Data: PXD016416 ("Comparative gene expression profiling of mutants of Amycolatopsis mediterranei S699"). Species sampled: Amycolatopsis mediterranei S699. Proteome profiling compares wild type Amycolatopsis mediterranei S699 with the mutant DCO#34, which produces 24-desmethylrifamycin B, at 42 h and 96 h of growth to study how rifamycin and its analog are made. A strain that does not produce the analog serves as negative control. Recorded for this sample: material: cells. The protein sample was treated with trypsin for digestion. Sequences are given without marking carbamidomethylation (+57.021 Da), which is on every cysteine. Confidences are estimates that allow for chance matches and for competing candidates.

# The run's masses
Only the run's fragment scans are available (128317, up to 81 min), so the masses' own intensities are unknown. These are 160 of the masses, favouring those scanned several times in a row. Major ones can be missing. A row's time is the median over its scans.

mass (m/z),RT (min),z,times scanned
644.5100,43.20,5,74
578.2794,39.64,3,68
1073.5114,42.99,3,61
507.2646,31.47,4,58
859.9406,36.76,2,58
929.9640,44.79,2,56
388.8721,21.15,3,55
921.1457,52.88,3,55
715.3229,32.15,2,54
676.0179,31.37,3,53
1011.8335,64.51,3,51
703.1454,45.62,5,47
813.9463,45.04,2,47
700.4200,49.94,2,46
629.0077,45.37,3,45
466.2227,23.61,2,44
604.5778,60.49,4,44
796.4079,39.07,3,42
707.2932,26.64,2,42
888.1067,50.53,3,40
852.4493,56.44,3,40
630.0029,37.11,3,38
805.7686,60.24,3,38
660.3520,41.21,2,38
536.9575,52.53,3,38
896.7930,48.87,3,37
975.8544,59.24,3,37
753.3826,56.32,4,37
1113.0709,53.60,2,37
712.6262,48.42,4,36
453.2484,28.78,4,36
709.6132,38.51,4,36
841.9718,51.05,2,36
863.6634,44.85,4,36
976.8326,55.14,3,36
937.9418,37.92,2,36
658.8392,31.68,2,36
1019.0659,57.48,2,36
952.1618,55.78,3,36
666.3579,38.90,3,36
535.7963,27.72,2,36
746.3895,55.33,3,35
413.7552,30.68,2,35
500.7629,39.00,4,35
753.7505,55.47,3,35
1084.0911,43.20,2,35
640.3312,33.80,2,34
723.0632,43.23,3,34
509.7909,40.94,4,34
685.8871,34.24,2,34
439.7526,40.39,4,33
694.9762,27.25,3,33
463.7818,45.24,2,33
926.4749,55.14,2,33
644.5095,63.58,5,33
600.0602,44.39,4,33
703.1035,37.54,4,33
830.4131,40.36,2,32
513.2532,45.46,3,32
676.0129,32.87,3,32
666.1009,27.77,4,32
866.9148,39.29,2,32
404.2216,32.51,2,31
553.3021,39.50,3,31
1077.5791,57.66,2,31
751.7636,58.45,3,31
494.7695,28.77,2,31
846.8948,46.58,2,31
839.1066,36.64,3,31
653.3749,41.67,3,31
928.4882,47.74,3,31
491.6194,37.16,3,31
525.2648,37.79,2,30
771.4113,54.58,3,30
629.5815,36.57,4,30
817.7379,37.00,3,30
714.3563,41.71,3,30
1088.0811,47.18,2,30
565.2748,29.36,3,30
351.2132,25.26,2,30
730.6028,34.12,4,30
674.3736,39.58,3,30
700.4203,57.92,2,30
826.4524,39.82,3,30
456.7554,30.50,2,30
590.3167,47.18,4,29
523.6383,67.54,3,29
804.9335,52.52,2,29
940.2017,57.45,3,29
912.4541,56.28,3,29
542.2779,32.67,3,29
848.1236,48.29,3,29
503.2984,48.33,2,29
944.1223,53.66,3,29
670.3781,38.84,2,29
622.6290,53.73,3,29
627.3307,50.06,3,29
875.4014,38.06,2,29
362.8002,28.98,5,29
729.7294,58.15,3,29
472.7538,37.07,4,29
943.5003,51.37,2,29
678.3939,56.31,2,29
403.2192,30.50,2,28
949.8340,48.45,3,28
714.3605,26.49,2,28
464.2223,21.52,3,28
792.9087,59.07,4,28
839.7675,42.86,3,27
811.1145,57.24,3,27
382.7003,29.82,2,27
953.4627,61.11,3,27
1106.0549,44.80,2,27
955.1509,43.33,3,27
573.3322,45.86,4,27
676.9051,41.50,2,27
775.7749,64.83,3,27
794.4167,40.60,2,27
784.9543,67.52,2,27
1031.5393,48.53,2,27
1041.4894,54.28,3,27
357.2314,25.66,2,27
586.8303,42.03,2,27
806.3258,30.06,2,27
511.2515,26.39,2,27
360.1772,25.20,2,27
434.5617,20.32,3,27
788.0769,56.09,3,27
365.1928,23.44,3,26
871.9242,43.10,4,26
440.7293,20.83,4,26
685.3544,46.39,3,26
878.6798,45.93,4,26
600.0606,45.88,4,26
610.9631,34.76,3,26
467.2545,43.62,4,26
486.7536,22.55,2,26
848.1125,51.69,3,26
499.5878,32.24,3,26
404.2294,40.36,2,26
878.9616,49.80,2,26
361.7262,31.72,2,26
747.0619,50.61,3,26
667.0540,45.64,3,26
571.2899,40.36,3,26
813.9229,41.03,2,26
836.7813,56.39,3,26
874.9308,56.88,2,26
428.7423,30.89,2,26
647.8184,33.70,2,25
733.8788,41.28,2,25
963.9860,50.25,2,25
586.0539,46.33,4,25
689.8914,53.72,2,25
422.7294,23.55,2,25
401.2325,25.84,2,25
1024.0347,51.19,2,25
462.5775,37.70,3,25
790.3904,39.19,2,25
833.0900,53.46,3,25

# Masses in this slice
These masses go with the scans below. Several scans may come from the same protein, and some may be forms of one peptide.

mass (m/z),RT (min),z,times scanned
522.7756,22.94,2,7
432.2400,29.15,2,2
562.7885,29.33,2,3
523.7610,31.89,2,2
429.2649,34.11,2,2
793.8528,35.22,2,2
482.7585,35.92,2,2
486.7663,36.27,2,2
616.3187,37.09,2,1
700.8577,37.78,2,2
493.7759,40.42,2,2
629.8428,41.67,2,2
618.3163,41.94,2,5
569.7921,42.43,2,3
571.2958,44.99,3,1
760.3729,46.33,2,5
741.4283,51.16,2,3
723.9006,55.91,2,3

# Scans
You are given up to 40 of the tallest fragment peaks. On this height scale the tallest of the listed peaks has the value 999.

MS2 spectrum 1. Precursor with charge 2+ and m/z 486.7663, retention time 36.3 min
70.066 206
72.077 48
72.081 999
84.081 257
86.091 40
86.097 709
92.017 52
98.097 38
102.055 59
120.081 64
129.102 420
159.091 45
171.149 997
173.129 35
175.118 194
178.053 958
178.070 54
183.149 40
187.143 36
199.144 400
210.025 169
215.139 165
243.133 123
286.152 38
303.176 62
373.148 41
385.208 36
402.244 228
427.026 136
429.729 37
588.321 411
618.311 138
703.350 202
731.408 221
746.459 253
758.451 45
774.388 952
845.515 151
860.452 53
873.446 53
Top hit: VVADWVAGR
Confidence in the match: 0.99
From: DUF885 domain-containing protein (RAM_15115, A0A9R0NVR3)
Explained peaks: {"y1": 175.118, "y3": 303.176, "y4": 402.244, "y5": 588.321, "y6": 703.350, "y7": 774.388, "y8": 873.446, "b2": 199.144, "b4": 385.208, "y3-NH3": 286.152, "a2": 171.149, "int(ADW)": 373.148, "imm(V)": 72.081, "imm(W)": 159.091}

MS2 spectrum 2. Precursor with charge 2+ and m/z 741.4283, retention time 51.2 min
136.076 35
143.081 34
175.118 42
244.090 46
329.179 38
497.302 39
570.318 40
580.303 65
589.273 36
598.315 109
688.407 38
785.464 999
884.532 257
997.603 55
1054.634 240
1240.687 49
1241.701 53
Top hit: AAVGEGLVPPGFLVR
Confidence in the match: 0.99
From: DUF885 domain-containing protein (RAM_15115, A0A9R0NVR3)
Explained peaks: {"y1": 175.118, "y6": 688.407, "y7": 785.464, "y8": 884.532, "y9": 997.603, "y10": 1054.634, "y12": 1240.687, "b2": 143.081, "b7": 598.315, "b7-H2O": 580.303, "a7": 570.318, "int(GEG)": 244.090, "y12 13C": 1241.701}

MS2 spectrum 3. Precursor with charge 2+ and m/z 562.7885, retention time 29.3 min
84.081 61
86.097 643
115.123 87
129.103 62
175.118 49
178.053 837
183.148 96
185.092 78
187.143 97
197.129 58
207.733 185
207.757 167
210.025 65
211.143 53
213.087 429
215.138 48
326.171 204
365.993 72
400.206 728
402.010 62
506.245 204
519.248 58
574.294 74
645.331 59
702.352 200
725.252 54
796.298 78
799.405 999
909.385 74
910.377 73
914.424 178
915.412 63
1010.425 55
Top hit: LPDPGAEAQAR
Confidence in the match: 0.99
From: DUF885 domain-containing protein (RAM_15115, A0A9R0NVR3)
Explained peaks: {"y1": 175.118, "y5": 574.294, "y6": 645.331, "y7": 702.352, "y8": 799.405, "y8^2": 400.206, "y9": 914.424, "y10^2": 506.245, "b2": 211.143, "b3": 326.171, "a2": 183.148, "int(PD-CO)": 185.092, "int(PD)": 213.087, "imm(L/I)": 86.097}

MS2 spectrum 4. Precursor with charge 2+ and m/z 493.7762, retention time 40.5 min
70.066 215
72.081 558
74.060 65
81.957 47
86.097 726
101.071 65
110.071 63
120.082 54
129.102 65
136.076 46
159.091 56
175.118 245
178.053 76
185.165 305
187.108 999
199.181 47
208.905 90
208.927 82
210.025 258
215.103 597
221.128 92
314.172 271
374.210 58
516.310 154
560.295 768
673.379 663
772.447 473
Top hit: DVVIWQAR
Confidence in the match: 0.99
From: DUF885 domain-containing protein (RAM_15115, A0A9R0NVR3)
Explained peaks: {"y1": 175.118, "y4": 560.295, "y5": 673.379, "y6": 772.447, "b2": 215.103, "b3": 314.172, "a2": 187.108, "imm(V)": 72.081, "imm(L/I)": 86.097, "imm(Q)": 101.071, "imm(W)": 159.091}

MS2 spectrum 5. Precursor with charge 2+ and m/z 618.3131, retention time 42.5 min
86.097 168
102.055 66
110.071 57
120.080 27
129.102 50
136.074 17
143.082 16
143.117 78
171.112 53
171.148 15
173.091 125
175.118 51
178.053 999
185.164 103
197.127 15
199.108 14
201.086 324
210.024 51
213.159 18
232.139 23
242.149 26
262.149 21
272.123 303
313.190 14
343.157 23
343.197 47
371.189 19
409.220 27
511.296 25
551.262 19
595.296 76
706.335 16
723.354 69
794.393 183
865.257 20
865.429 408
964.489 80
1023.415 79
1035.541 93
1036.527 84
Top hit: AEAVAAQWFSR
Confidence in the match: 0.99
From: DUF885 domain-containing protein (RAM_15115, A0A9R0NVR3)
Explained peaks: {"y1": 175.118, "y2": 262.149, "y3": 409.220, "y4": 595.296, "y5": 723.354, "y6": 794.393, "y7": 865.429, "y8": 964.489, "y9": 1035.541, "b2": 201.086, "b3": 272.123, "b4": 371.189, "y5-NH3": 706.335, "a2": 173.091, "a4": 343.197, "int(AA)": 143.082, "int(AV-CO)": 143.117, "int(AV)": 171.112, "int(AVA)": 242.149, "imm(E)": 102.055, "imm(F)": 120.080}

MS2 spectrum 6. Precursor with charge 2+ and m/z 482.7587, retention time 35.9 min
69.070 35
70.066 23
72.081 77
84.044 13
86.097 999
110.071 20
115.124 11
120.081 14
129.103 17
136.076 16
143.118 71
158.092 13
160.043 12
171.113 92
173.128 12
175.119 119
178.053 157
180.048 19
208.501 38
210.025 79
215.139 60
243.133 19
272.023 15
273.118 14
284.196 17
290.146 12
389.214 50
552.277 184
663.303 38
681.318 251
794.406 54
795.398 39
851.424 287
Top hit: IGIEYVDR
Confidence in the match: 0.99
From: DUF885 domain-containing protein (RAM_15115, A0A9R0NVR3)
Explained peaks: {"y1": 175.119, "y2": 290.146, "y3": 389.214, "y4": 552.277, "y5": 681.318, "y6": 794.406, "y7": 851.424, "b2": 171.113, "b3": 284.196, "y1-NH3": 158.092, "y2-NH3": 273.118, "y5-H2O": 663.303, "a2": 143.118, "int(IE-CO)": 215.139, "int(IE)": 243.133, "imm(V)": 72.081, "imm(E-H2O)": 84.044, "imm(L/I)": 86.097, "imm(Y)": 136.076}

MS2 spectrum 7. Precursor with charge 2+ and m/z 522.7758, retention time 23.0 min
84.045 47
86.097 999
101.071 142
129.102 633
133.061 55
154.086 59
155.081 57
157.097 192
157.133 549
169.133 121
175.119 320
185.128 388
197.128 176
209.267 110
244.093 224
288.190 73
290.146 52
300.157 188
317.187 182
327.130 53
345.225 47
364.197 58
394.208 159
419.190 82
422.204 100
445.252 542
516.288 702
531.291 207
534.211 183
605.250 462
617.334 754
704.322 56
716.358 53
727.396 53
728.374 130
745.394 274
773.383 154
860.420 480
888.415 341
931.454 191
Top hit: LADQTAGAAAR
Confidence in the match: 0.99
From: DUF885 domain-containing protein (RAM_15115, A0A9R0NVR3)
Explained peaks: {"y1": 175.119, "y5": 445.252, "y6": 516.288, "y7": 617.334, "y8": 745.394, "y9": 860.420, "y10": 931.454, "b2": 185.128, "b3": 300.157, "y8-NH3": 728.374, "y8-H2O^2": 364.197, "y9-NH3^2": 422.204, "a2": 157.133, "imm(Q-NH3)": 84.045, "imm(L/I)": 86.097, "imm(Q)": 101.071}
Probable second peptide in the scan: EGGPVADEDR/2 at m/z 522.73, with b3 244.093, y2 290.146, y3 419.190, y4 534.211, y5 605.250, y6 704.322

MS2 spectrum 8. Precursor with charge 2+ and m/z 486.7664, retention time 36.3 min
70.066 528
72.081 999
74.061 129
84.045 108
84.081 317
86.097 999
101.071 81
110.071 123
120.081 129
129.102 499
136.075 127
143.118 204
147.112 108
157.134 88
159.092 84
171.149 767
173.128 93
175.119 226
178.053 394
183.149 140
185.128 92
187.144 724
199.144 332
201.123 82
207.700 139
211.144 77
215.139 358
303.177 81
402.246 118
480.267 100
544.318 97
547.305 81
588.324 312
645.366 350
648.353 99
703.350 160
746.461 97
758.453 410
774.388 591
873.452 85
The same precursor as scan 1 and at about the same time. Shared peaks include scan 1's b2, y1, y3, y4, y5, y6, y7 and y8.
Top hit: VVADWVAGR
Confidence in the match: 0.99
From: DUF885 domain-containing protein (RAM_15115, A0A9R0NVR3)
Explained peaks: {"y1": 175.119, "y3": 303.177, "y4": 402.246, "y5": 588.324, "y6": 703.350, "y7": 774.388, "y8": 873.452, "b2": 199.144, "a2": 171.149, "imm(V)": 72.081, "imm(W)": 159.092}

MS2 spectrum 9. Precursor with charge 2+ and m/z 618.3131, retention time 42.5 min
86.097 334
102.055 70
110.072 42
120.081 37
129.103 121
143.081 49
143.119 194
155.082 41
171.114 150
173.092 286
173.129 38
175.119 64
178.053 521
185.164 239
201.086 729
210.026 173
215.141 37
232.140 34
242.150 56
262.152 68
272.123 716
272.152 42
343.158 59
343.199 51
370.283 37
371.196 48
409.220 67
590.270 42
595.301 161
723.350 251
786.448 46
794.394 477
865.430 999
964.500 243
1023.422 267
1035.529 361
Same precursor as scan 5 and at about the same time. Shared peaks include scan 5's y2, y3, y4, y5, y6, y7, y8 and y9.
Top hit: AEAVAAQWFSR
Confidence in the match: 0.99
From: DUF885 domain-containing protein (RAM_15115, A0A9R0NVR3)
Explained peaks: {"y1": 175.119, "y2": 262.152, "y3": 409.220, "y4": 595.301, "y5": 723.350, "y6": 794.394, "y7": 865.430, "y8": 964.500, "y9": 1035.529, "b2": 201.086, "b3": 272.123, "b4": 371.196, "a2": 173.092, "a4": 343.199, "int(AA)": 143.081, "int(AV-CO)": 143.119, "int(AV)": 171.114, "int(AVA)": 242.150, "imm(E)": 102.055, "imm(F)": 120.081}

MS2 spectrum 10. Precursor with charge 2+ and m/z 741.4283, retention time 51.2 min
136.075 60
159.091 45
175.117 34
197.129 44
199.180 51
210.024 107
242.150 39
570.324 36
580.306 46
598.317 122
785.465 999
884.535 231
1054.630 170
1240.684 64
The same precursor as scan 2 and at about the same time. The peaks in common include scan 2's b7, y1, y7, y8, y10 and y12.
Top hit: AAVGEGLVPPGFLVR
Confidence in the match: 0.90
From: DUF885 domain-containing protein (RAM_15115, A0A9R0NVR3)
Explained peaks: {"y1": 175.117, "y7": 785.465, "y8": 884.535, "y10": 1054.630, "y12": 1240.684, "b3": 242.150, "b7": 598.317, "b7-H2O": 580.306, "a7": 570.324, "int(VP)": 197.129}

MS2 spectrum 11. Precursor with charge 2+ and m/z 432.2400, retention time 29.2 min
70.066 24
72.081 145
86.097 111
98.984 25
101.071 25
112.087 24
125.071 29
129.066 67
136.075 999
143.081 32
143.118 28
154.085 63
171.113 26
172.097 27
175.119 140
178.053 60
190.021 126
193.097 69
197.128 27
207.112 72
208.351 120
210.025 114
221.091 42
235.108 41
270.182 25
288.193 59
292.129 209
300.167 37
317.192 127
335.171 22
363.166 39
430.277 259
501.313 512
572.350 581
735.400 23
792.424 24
Top hit: AGYAAIAAR
Confidence in the match: 0.99
From: DUF885 domain-containing protein (RAM_15115, A0A9R0NVR3)
Explained peaks: {"y1": 175.119, "y3": 317.192, "y4": 430.277, "y5": 501.313, "y6": 572.350, "b2": 129.066, "b3": 292.129, "b4": 363.166, "y3-NH3": 300.167, "a2": 101.071, "a4": 335.171, "int(AA)": 143.081, "int(GY-CO)": 193.097, "int(YA-CO)": 207.112, "int(GY)": 221.091, "int(YA)": 235.108, "imm(L/I)": 86.097, "imm(R-NH3)": 112.087, "imm(Y)": 136.075}

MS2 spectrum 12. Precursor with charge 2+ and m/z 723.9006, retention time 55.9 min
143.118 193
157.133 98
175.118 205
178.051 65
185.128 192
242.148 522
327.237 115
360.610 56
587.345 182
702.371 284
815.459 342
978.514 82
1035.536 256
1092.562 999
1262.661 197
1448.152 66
Top hit: LAGLGGYLDALIDR
Confidence in the match: 0.99
From: DUF885 domain-containing protein (RAM_15115, A0A9R0NVR3)
Explained peaks: {"y1": 175.118, "y5": 587.345, "y6": 702.371, "y7": 815.459, "y8": 978.514, "y9": 1035.536, "y10": 1092.562, "y12": 1262.661, "b2": 185.128, "b3": 242.148, "a2": 157.133}

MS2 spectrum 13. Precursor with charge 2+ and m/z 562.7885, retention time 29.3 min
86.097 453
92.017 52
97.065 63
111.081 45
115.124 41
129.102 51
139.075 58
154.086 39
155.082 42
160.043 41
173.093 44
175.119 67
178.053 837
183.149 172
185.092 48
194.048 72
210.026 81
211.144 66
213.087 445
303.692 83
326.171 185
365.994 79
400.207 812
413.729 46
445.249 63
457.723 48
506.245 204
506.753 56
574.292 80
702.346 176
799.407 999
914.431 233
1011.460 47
The same precursor as scan 3 and at about the same time. Shared peaks include that scan's b3, y1, y5, y7, y8, y8^2, y9 and y10^2.
Top hit: LPDPGAEAQAR
Confidence in the match: 0.99
From: DUF885 domain-containing protein (RAM_15115, A0A9R0NVR3)
Explained peaks: {"y1": 175.119, "y4": 445.249, "y5": 574.292, "y7": 702.346, "y8": 799.407, "y8^2": 400.207, "y9": 914.431, "y9^2": 457.723, "y10^2": 506.245, "b2": 211.144, "b3": 326.171, "a2": 183.149, "int(PG)": 155.082, "int(PD-CO)": 185.092, "int(PD)": 213.087, "imm(L/I)": 86.097}

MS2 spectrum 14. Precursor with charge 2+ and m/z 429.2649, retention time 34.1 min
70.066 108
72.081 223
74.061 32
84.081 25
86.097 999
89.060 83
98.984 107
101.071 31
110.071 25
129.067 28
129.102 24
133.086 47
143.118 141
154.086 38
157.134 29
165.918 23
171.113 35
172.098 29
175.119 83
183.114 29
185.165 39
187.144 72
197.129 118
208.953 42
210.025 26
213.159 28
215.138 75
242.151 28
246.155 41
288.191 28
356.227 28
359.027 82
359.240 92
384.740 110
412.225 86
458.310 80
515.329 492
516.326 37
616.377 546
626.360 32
Top hit: AGLTGVIAR
Confidence in the match: 0.99
From: DUF885 domain-containing protein (RAM_15115, A0A9R0NVR3)
Explained peaks: {"y1": 175.119, "y2": 246.155, "y3": 359.240, "y4": 458.310, "y5": 515.329, "y6": 616.377, "b2": 129.067, "b3": 242.151, "y7-H2O^2": 356.227, "y8-H2O^2": 384.740, "a2": 101.071, "int(GL-CO)": 143.118, "int(GL)": 171.113, "int(VI-CO)": 185.165, "int(LT-CO)": 187.144, "int(LT-H2O)": 197.129, "int(VI)": 213.159, "int(LT)": 215.138, "imm(V)": 72.081, "imm(T)": 74.061, "imm(L/I)": 86.097}

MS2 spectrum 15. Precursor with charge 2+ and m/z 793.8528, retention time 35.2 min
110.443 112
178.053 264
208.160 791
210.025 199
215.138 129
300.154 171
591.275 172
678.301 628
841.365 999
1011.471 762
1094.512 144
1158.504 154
Top hit: LADEM[Oxidation]GLYSDDVSR
Confidence in the match: 0.90
From: DUF885 domain-containing protein (RAM_15115, A0A9R0NVR3)
Explained peaks: {"y5": 591.275, "y6": 678.301, "y7": 841.365, "y9": 1011.471, "y10": 1158.504, "b3": 300.154, "y10-CH4SO": 1094.512}

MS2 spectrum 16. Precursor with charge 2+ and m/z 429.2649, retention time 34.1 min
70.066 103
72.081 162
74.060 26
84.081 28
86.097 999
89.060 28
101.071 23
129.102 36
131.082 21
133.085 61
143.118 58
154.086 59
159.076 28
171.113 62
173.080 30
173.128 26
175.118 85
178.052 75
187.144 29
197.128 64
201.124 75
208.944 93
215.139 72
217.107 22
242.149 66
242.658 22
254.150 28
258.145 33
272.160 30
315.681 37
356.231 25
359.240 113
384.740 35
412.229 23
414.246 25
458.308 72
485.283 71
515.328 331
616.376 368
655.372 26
Same precursor as scan 14 and at about the same time. Recurring here: scan 14's b3, y1, y3, y4, y5 and y6.
Top hit: AGLTGVIAR
Confidence in the match: 0.99
From: DUF885 domain-containing protein (RAM_15115, A0A9R0NVR3)
Explained peaks: {"y1": 175.118, "y3": 359.240, "y4": 458.308, "y5": 515.328, "y6": 616.376, "b3": 242.149, "y7-H2O^2": 356.231, "y8-H2O^2": 384.740, "a2": 101.071, "int(TG-CO)": 131.082, "int(GL-CO)": 143.118, "int(TG)": 159.076, "int(GL)": 171.113, "int(LT-CO)": 187.144, "int(LT-H2O)": 197.128, "int(LT)": 215.139, "int(GLT-H2O)": 254.150, "int(TGV)": 258.145, "int(GLT)": 272.160, "imm(V)": 72.081, "imm(T)": 74.060, "imm(L/I)": 86.097}

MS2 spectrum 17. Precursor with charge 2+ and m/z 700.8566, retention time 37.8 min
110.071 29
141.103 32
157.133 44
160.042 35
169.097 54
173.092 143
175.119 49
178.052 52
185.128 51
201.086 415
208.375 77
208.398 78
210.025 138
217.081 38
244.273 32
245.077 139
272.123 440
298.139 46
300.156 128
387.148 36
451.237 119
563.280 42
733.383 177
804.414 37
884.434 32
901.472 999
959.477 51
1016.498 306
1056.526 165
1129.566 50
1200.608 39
Top hit: AEALDPAGLTSAER
Confidence in the match: 0.99
From: DUF885 domain-containing protein (RAM_15115, A0A9R0NVR3)
Explained peaks: {"y1": 175.119, "y5": 563.280, "y7": 733.383, "y8": 804.414, "y9": 901.472, "y9^2": 451.237, "y10": 1016.498, "y11": 1129.566, "y12": 1200.608, "b2": 201.086, "b3": 272.123, "y9-NH3": 884.434, "a2": 173.092, "int(PA-CO)": 141.103, "int(AL-CO)": 157.133, "int(PA)": 169.097, "int(AL)": 185.128, "int(ALD)": 300.156}

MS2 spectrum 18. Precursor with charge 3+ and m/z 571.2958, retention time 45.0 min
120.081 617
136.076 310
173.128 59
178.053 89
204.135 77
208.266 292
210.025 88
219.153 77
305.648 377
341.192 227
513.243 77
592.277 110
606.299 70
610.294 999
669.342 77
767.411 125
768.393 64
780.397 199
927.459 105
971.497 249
Top hit: QPLYPSVFGLPGDHGK
Confidence in the match: 0.90
From: DUF885 domain-containing protein (RAM_15115, A0A9R0NVR3)
Explained peaks: {"y2": 204.135, "y3": 341.192, "y5": 513.243, "y6": 610.294, "y6^2": 305.648, "y8": 780.397, "y9": 927.459, "y6-H2O": 592.277, "b7-H2O": 767.411, "b7-NH3": 768.393, "b9-H2O": 971.497, "imm(F)": 120.081, "imm(Y)": 136.076}

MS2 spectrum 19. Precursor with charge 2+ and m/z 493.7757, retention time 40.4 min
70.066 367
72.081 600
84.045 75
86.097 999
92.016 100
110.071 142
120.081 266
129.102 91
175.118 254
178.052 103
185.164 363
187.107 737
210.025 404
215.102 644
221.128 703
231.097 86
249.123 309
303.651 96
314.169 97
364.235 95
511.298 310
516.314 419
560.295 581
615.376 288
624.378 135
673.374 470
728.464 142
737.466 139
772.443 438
Same precursor as scan 4 and at about the same time. Shared peaks include that scan's b2, b3, y1, y4, y5 and y6.
Top hit: DVVIWQAR
Confidence in the match: 0.98
From: DUF885 domain-containing protein (RAM_15115, A0A9R0NVR3)
Explained peaks: {"y1": 175.118, "y4": 560.295, "y5": 673.374, "y6": 772.443, "b2": 215.102, "b3": 314.169, "a2": 187.107, "imm(V)": 72.081, "imm(Q-NH3)": 84.045, "imm(L/I)": 86.097}

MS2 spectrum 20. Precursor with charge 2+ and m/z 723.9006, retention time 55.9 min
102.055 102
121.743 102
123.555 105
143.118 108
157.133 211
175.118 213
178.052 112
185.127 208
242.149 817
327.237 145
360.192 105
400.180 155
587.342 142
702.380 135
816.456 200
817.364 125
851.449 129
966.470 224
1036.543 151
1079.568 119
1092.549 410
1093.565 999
Same precursor as scan 12 and at about the same time. The peaks in common include that scan's b2, b3, y1, y5, y6 and y10.
Top hit: LAGLGGYLDALIDR
Confidence in the match: 0.90
From: DUF885 domain-containing protein (RAM_15115, A0A9R0NVR3)
Explained peaks: {"y1": 175.118, "y5": 587.342, "y6": 702.380, "y10": 1092.549, "b2": 185.127, "b3": 242.149, "a2": 157.133}

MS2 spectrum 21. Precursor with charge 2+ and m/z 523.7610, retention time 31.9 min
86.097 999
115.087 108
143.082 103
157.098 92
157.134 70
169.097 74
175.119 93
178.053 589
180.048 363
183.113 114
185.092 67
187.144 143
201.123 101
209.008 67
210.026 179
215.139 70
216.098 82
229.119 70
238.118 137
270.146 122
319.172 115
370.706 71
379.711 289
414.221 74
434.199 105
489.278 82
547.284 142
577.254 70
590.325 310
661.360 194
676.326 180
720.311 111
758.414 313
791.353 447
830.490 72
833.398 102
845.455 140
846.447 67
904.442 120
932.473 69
Top hit: AAIDELDSGR
Confidence in the match: 0.99
From: DUF885 domain-containing protein (RAM_15115, A0A9R0NVR3)
Explained peaks: {"y1": 175.119, "y3": 319.172, "y4": 434.199, "y5": 547.284, "y6": 676.326, "y7": 791.353, "y8": 904.442, "b2": 143.082, "a2": 115.087, "imm(L/I)": 86.097}
Probable second peptide in the scan: LSSPATLNSR/2 at m/z 523.28, with b2 201.123, y4 489.278, y5 590.325, y6 661.360, y7 758.414, y9 932.473

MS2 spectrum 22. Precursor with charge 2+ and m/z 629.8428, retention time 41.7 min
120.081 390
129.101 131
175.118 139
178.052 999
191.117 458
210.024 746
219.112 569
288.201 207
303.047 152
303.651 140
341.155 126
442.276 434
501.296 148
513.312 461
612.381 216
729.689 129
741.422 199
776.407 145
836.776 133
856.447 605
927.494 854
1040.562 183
Top hit: AFLADEVAPVAR
Confidence in the match: 0.99
From: DUF885 domain-containing protein (RAM_15115, A0A9R0NVR3)
Explained peaks: {"y1": 175.118, "y4": 442.276, "y5": 513.312, "y6": 612.381, "y7": 741.422, "y8": 856.447, "y9": 927.494, "y10": 1040.562, "b2": 219.112, "a2": 191.117, "imm(F)": 120.081}

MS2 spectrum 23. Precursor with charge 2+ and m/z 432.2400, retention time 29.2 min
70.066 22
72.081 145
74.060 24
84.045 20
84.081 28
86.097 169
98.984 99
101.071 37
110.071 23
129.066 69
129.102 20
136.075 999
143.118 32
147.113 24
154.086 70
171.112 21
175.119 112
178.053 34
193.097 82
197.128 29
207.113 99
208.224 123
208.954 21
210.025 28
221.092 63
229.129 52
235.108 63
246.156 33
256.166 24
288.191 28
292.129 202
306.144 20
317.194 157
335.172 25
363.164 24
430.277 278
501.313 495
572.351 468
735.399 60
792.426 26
The same precursor as scan 11 and at about the same time. Recurring here: scan 11's b2, b3, b4, y1, y3, y4, y5 and y6.
Top hit: AGYAAIAAR
Confidence in the match: 0.99
From: DUF885 domain-containing protein (RAM_15115, A0A9R0NVR3)
Explained peaks: {"y1": 175.119, "y2": 246.156, "y3": 317.194, "y4": 430.277, "y5": 501.313, "y6": 572.351, "b2": 129.066, "b3": 292.129, "b4": 363.164, "y2-NH3": 229.129, "a2": 101.071, "a4": 335.172, "int(GY-CO)": 193.097, "int(YA-CO)": 207.113, "int(GY)": 221.092, "int(YA)": 235.108, "int(AAI)": 256.166, "int(YAA)": 306.144, "imm(L/I)": 86.097, "imm(Y)": 136.075}

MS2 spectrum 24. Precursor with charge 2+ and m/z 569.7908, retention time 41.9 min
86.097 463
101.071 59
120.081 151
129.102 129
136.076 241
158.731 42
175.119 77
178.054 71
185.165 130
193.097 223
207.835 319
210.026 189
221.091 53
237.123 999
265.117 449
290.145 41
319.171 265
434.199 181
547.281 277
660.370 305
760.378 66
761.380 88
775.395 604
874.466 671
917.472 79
Top hit: TYVDLLDSGR
Confidence in the match: 0.99
From: DUF885 domain-containing protein (RAM_15115, A0A9R0NVR3)
Explained peaks: {"y1": 175.119, "y3": 319.171, "y4": 434.199, "y5": 547.281, "y6": 660.370, "y7": 775.395, "y8": 874.466, "b2": 265.117, "a2": 237.123, "imm(L/I)": 86.097, "imm(Y)": 136.076}

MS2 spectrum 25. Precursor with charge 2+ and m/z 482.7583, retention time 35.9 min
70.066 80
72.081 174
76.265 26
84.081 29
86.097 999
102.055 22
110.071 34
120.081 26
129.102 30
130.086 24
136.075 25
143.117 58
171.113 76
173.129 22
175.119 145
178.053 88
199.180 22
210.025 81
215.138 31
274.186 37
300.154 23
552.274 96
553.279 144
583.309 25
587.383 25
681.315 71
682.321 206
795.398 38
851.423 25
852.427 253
The same precursor as scan 6 and at about the same time. The peaks in common include scan 6's b2, y1, y4, y5 and y7.
Top hit: IGIEYVDR
Confidence in the match: 0.99
From: DUF885 domain-containing protein (RAM_15115, A0A9R0NVR3)
Explained peaks: {"y1": 175.119, "y4": 552.274, "y5": 681.315, "y7": 851.423, "b2": 171.113, "a2": 143.117, "int(GIE)": 300.154, "imm(V)": 72.081, "imm(L/I)": 86.097, "imm(E)": 102.055, "imm(Y)": 136.075}

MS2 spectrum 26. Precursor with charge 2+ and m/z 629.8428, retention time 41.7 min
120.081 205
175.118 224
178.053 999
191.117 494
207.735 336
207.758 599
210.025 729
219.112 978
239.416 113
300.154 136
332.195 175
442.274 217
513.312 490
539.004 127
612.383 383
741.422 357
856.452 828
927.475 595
The same precursor as scan 22 and at about the same time. The peaks in common include that scan's b2, y1, y4, y5, y6, y7, y8 and y9.
Top hit: AFLADEVAPVAR
Confidence in the match: 0.99
From: DUF885 domain-containing protein (RAM_15115, A0A9R0NVR3)
Explained peaks: {"y1": 175.118, "y4": 442.274, "y5": 513.312, "y6": 612.383, "y7": 741.422, "y8": 856.452, "y9": 927.475, "b2": 219.112, "b3": 332.195, "a2": 191.117, "int(LAD)": 300.154, "imm(F)": 120.081}

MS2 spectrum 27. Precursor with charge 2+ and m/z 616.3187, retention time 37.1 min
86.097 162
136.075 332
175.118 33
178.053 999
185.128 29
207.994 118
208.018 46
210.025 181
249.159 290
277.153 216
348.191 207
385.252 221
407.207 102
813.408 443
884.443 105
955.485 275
Top hit: YLAAPESDPLR
Confidence in the match: 0.99
From: DUF885 domain-containing protein (RAM_15115, A0A9R0NVR3)
Explained peaks: {"y1": 175.118, "y3": 385.252, "y7": 813.408, "y7^2": 407.207, "y8": 884.443, "y9": 955.485, "b2": 277.153, "b3": 348.191, "a2": 249.159, "int(LA)": 185.128, "imm(L/I)": 86.097, "imm(Y)": 136.075}

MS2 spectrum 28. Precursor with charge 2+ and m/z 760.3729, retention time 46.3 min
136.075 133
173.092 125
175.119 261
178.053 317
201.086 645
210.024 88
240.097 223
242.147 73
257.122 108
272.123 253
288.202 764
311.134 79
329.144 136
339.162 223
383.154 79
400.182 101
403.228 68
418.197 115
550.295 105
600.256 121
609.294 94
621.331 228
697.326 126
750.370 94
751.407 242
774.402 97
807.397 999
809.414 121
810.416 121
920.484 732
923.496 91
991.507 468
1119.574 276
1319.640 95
Top hit: AEAEQALGEAFDIR
Confidence in the match: 0.99
From: DUF885 domain-containing protein (RAM_15115, A0A9R0NVR3)
Explained peaks: {"y1": 175.119, "y2": 288.202, "y3": 403.228, "y4": 550.295, "y5": 621.331, "y6": 750.370, "y7": 807.397, "y8": 920.484, "y9": 991.507, "y10": 1119.574, "y12": 1319.640, "b2": 201.086, "b3": 272.123, "b6": 600.256, "b4-H2O": 383.154, "a2": 173.092, "int(ALG)": 242.147, "int(AEQ-H2O)": 311.134, "int(AEQ)": 329.144, "int(AEQA)": 400.182}

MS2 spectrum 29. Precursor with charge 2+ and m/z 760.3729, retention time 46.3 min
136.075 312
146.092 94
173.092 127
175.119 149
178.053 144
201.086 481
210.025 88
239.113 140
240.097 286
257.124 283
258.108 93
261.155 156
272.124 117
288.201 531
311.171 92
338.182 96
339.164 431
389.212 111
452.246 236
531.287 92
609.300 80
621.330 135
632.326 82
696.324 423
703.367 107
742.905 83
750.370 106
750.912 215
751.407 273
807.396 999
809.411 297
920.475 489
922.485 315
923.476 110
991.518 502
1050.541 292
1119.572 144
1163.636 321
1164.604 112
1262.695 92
Same precursor as scan 28 and at about the same time. Recurring here: scan 28's y1, y2, y5, y6, y7, y8, y9 and y10.
Top hit: AEAEQALGEAFDIR
Confidence in the match: 0.99
From: DUF885 domain-containing protein (RAM_15115, A0A9R0NVR3)
Explained peaks: {"y1": 175.119, "y2": 288.201, "y5": 621.330, "y6": 750.370, "y7": 807.396, "y8": 920.475, "y9": 991.518, "y10": 1119.572, "b2": 201.086, "b3": 272.124, "b7-NH3": 696.324, "a2": 173.092, "int(EQ-H2O)": 240.097, "int(EQ)": 258.108}
Probable second peptide in the scan: QQVLQLLSGYQGGK/2 at m/z 759.92, with b2 257.124, y3 261.155, y4 389.212, y8 809.411, y11 1163.636, y12 1262.695

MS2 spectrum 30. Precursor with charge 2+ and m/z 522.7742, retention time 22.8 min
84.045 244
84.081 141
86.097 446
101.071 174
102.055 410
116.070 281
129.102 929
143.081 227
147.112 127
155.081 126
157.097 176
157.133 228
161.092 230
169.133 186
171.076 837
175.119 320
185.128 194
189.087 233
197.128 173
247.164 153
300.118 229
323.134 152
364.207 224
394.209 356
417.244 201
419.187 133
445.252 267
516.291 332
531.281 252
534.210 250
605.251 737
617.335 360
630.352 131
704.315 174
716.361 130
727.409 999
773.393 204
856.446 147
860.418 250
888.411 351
Same precursor as scan 7 and at about the same time. The peaks in common include scan 7's b2, y1, y5, y6, y7 and y9.
Top hit: LADQTAGAAAR
Confidence in the match: 0.99
From: DUF885 domain-containing protein (RAM_15115, A0A9R0NVR3)
Explained peaks: {"y1": 175.119, "y5": 445.252, "y6": 516.291, "y7": 617.335, "y9": 860.418, "b2": 185.128, "a2": 157.133, "imm(Q-NH3)": 84.045, "imm(L/I)": 86.097, "imm(Q)": 101.071}
Probable second peptide in the scan: EGGPVADEDR/2 at m/z 522.73, with y3 419.187, y4 534.210, y5 605.251, y6 704.315

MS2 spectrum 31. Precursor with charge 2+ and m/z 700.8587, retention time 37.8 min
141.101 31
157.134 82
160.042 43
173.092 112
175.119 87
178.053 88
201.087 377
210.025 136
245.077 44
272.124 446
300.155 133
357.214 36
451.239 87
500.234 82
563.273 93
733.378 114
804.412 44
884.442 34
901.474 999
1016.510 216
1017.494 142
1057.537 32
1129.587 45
Same precursor as scan 17 and at about the same time. Shared peaks include scan 17's y1, y5, y7, y8, y9, y9^2, y10 and y11.
Top hit: AEALDPAGLTSAER
Confidence in the match: 0.90
From: DUF885 domain-containing protein (RAM_15115, A0A9R0NVR3)
Explained peaks: {"y1": 175.119, "y5": 563.273, "y7": 733.378, "y8": 804.412, "y9": 901.474, "y9^2": 451.239, "y10": 1016.510, "y11": 1129.587, "b2": 201.087, "b3": 272.124, "b5": 500.234, "y9-NH3": 884.442, "a2": 173.092, "int(ALD)": 300.155}

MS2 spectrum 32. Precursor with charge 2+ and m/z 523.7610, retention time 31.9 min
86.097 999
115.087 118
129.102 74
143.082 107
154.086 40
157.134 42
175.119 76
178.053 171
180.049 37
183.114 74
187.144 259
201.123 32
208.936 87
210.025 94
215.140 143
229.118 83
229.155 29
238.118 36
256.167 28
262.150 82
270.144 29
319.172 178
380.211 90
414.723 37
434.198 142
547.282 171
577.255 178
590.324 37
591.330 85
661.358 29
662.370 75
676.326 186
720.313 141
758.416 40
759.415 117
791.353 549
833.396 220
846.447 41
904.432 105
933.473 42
The same precursor as scan 21 and at about the same time. The peaks in common include that scan's b2, y1, y3, y4, y5, y6, y7 and y8.
Top hit: AAIDELDSGR
Confidence in the match: 0.99
From: DUF885 domain-containing protein (RAM_15115, A0A9R0NVR3)
Explained peaks: {"y1": 175.119, "y3": 319.172, "y4": 434.198, "y5": 547.282, "y6": 676.326, "y7": 791.353, "y8": 904.432, "b2": 143.082, "b3": 256.167, "a2": 115.087, "int(ID-CO)": 201.123, "int(ID)": 229.118, "imm(L/I)": 86.097}

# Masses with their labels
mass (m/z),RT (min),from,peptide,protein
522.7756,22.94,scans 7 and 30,LADQTAGAAAR,DUF885 domain-containing protein (A0A9R0NVR3)
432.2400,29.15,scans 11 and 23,AGYAAIAAR,DUF885 domain-containing protein (A0A9R0NVR3)
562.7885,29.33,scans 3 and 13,LPDPGAEAQAR,DUF885 domain-containing protein (A0A9R0NVR3)
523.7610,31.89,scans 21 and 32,AAIDELDSGR,DUF885 domain-containing protein (A0A9R0NVR3)
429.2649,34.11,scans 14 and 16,AGLTGVIAR,DUF885 domain-containing protein (A0A9R0NVR3)
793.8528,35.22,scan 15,LADEM[Oxidation]GLYSDDVSR,DUF885 domain-containing protein (A0A9R0NVR3)
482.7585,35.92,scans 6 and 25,IGIEYVDR,DUF885 domain-containing protein (A0A9R0NVR3)
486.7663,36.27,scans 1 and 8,VVADWVAGR,DUF885 domain-containing protein (A0A9R0NVR3)
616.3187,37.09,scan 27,YLAAPESDPLR,DUF885 domain-containing protein (A0A9R0NVR3)
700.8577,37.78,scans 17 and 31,AEALDPAGLTSAER,DUF885 domain-containing protein (A0A9R0NVR3)
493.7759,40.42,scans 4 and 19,DVVIWQAR,DUF885 domain-containing protein (A0A9R0NVR3)
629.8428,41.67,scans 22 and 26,AFLADEVAPVAR,DUF885 domain-containing protein (A0A9R0NVR3)
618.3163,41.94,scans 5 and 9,AEAVAAQWFSR,DUF885 domain-containing protein (A0A9R0NVR3)
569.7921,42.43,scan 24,TYVDLLDSGR,DUF885 domain-containing protein (A0A9R0NVR3)
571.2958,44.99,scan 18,QPLYPSVFGLPGDHGK,DUF885 domain-containing protein (A0A9R0NVR3)
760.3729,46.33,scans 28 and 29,AEAEQALGEAFDIR,DUF885 domain-containing protein (A0A9R0NVR3)
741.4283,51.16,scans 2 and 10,AAVGEGLVPPGFLVR,DUF885 domain-containing protein (A0A9R0NVR3)
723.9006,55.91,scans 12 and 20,LAGLGGYLDALIDR,DUF885 domain-containing protein (A0A9R0NVR3)

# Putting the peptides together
- Scans 1, 2, 3, 4, 5, 6, 7, 8, 9, 10, 11, 12, 13, 14, 15, 16, 17, 18, 19, 20, 21, 22, 23, 24, 25, 26, 27, 28, 29, 30, 31 and 32: 18 peptides of DUF885 domain-containing protein (RAM_15115, A0A9R0NVR3). These scans cover residues 975-988, 1095-1103, 1122-1148, 1151-1159, 1185-1194, 1232-1245, 1248-1281, 1312-1323, 1417-1427, 1614-1627, 1690-1700, 1703-1725 and 1729-1746 of its 2209 residues.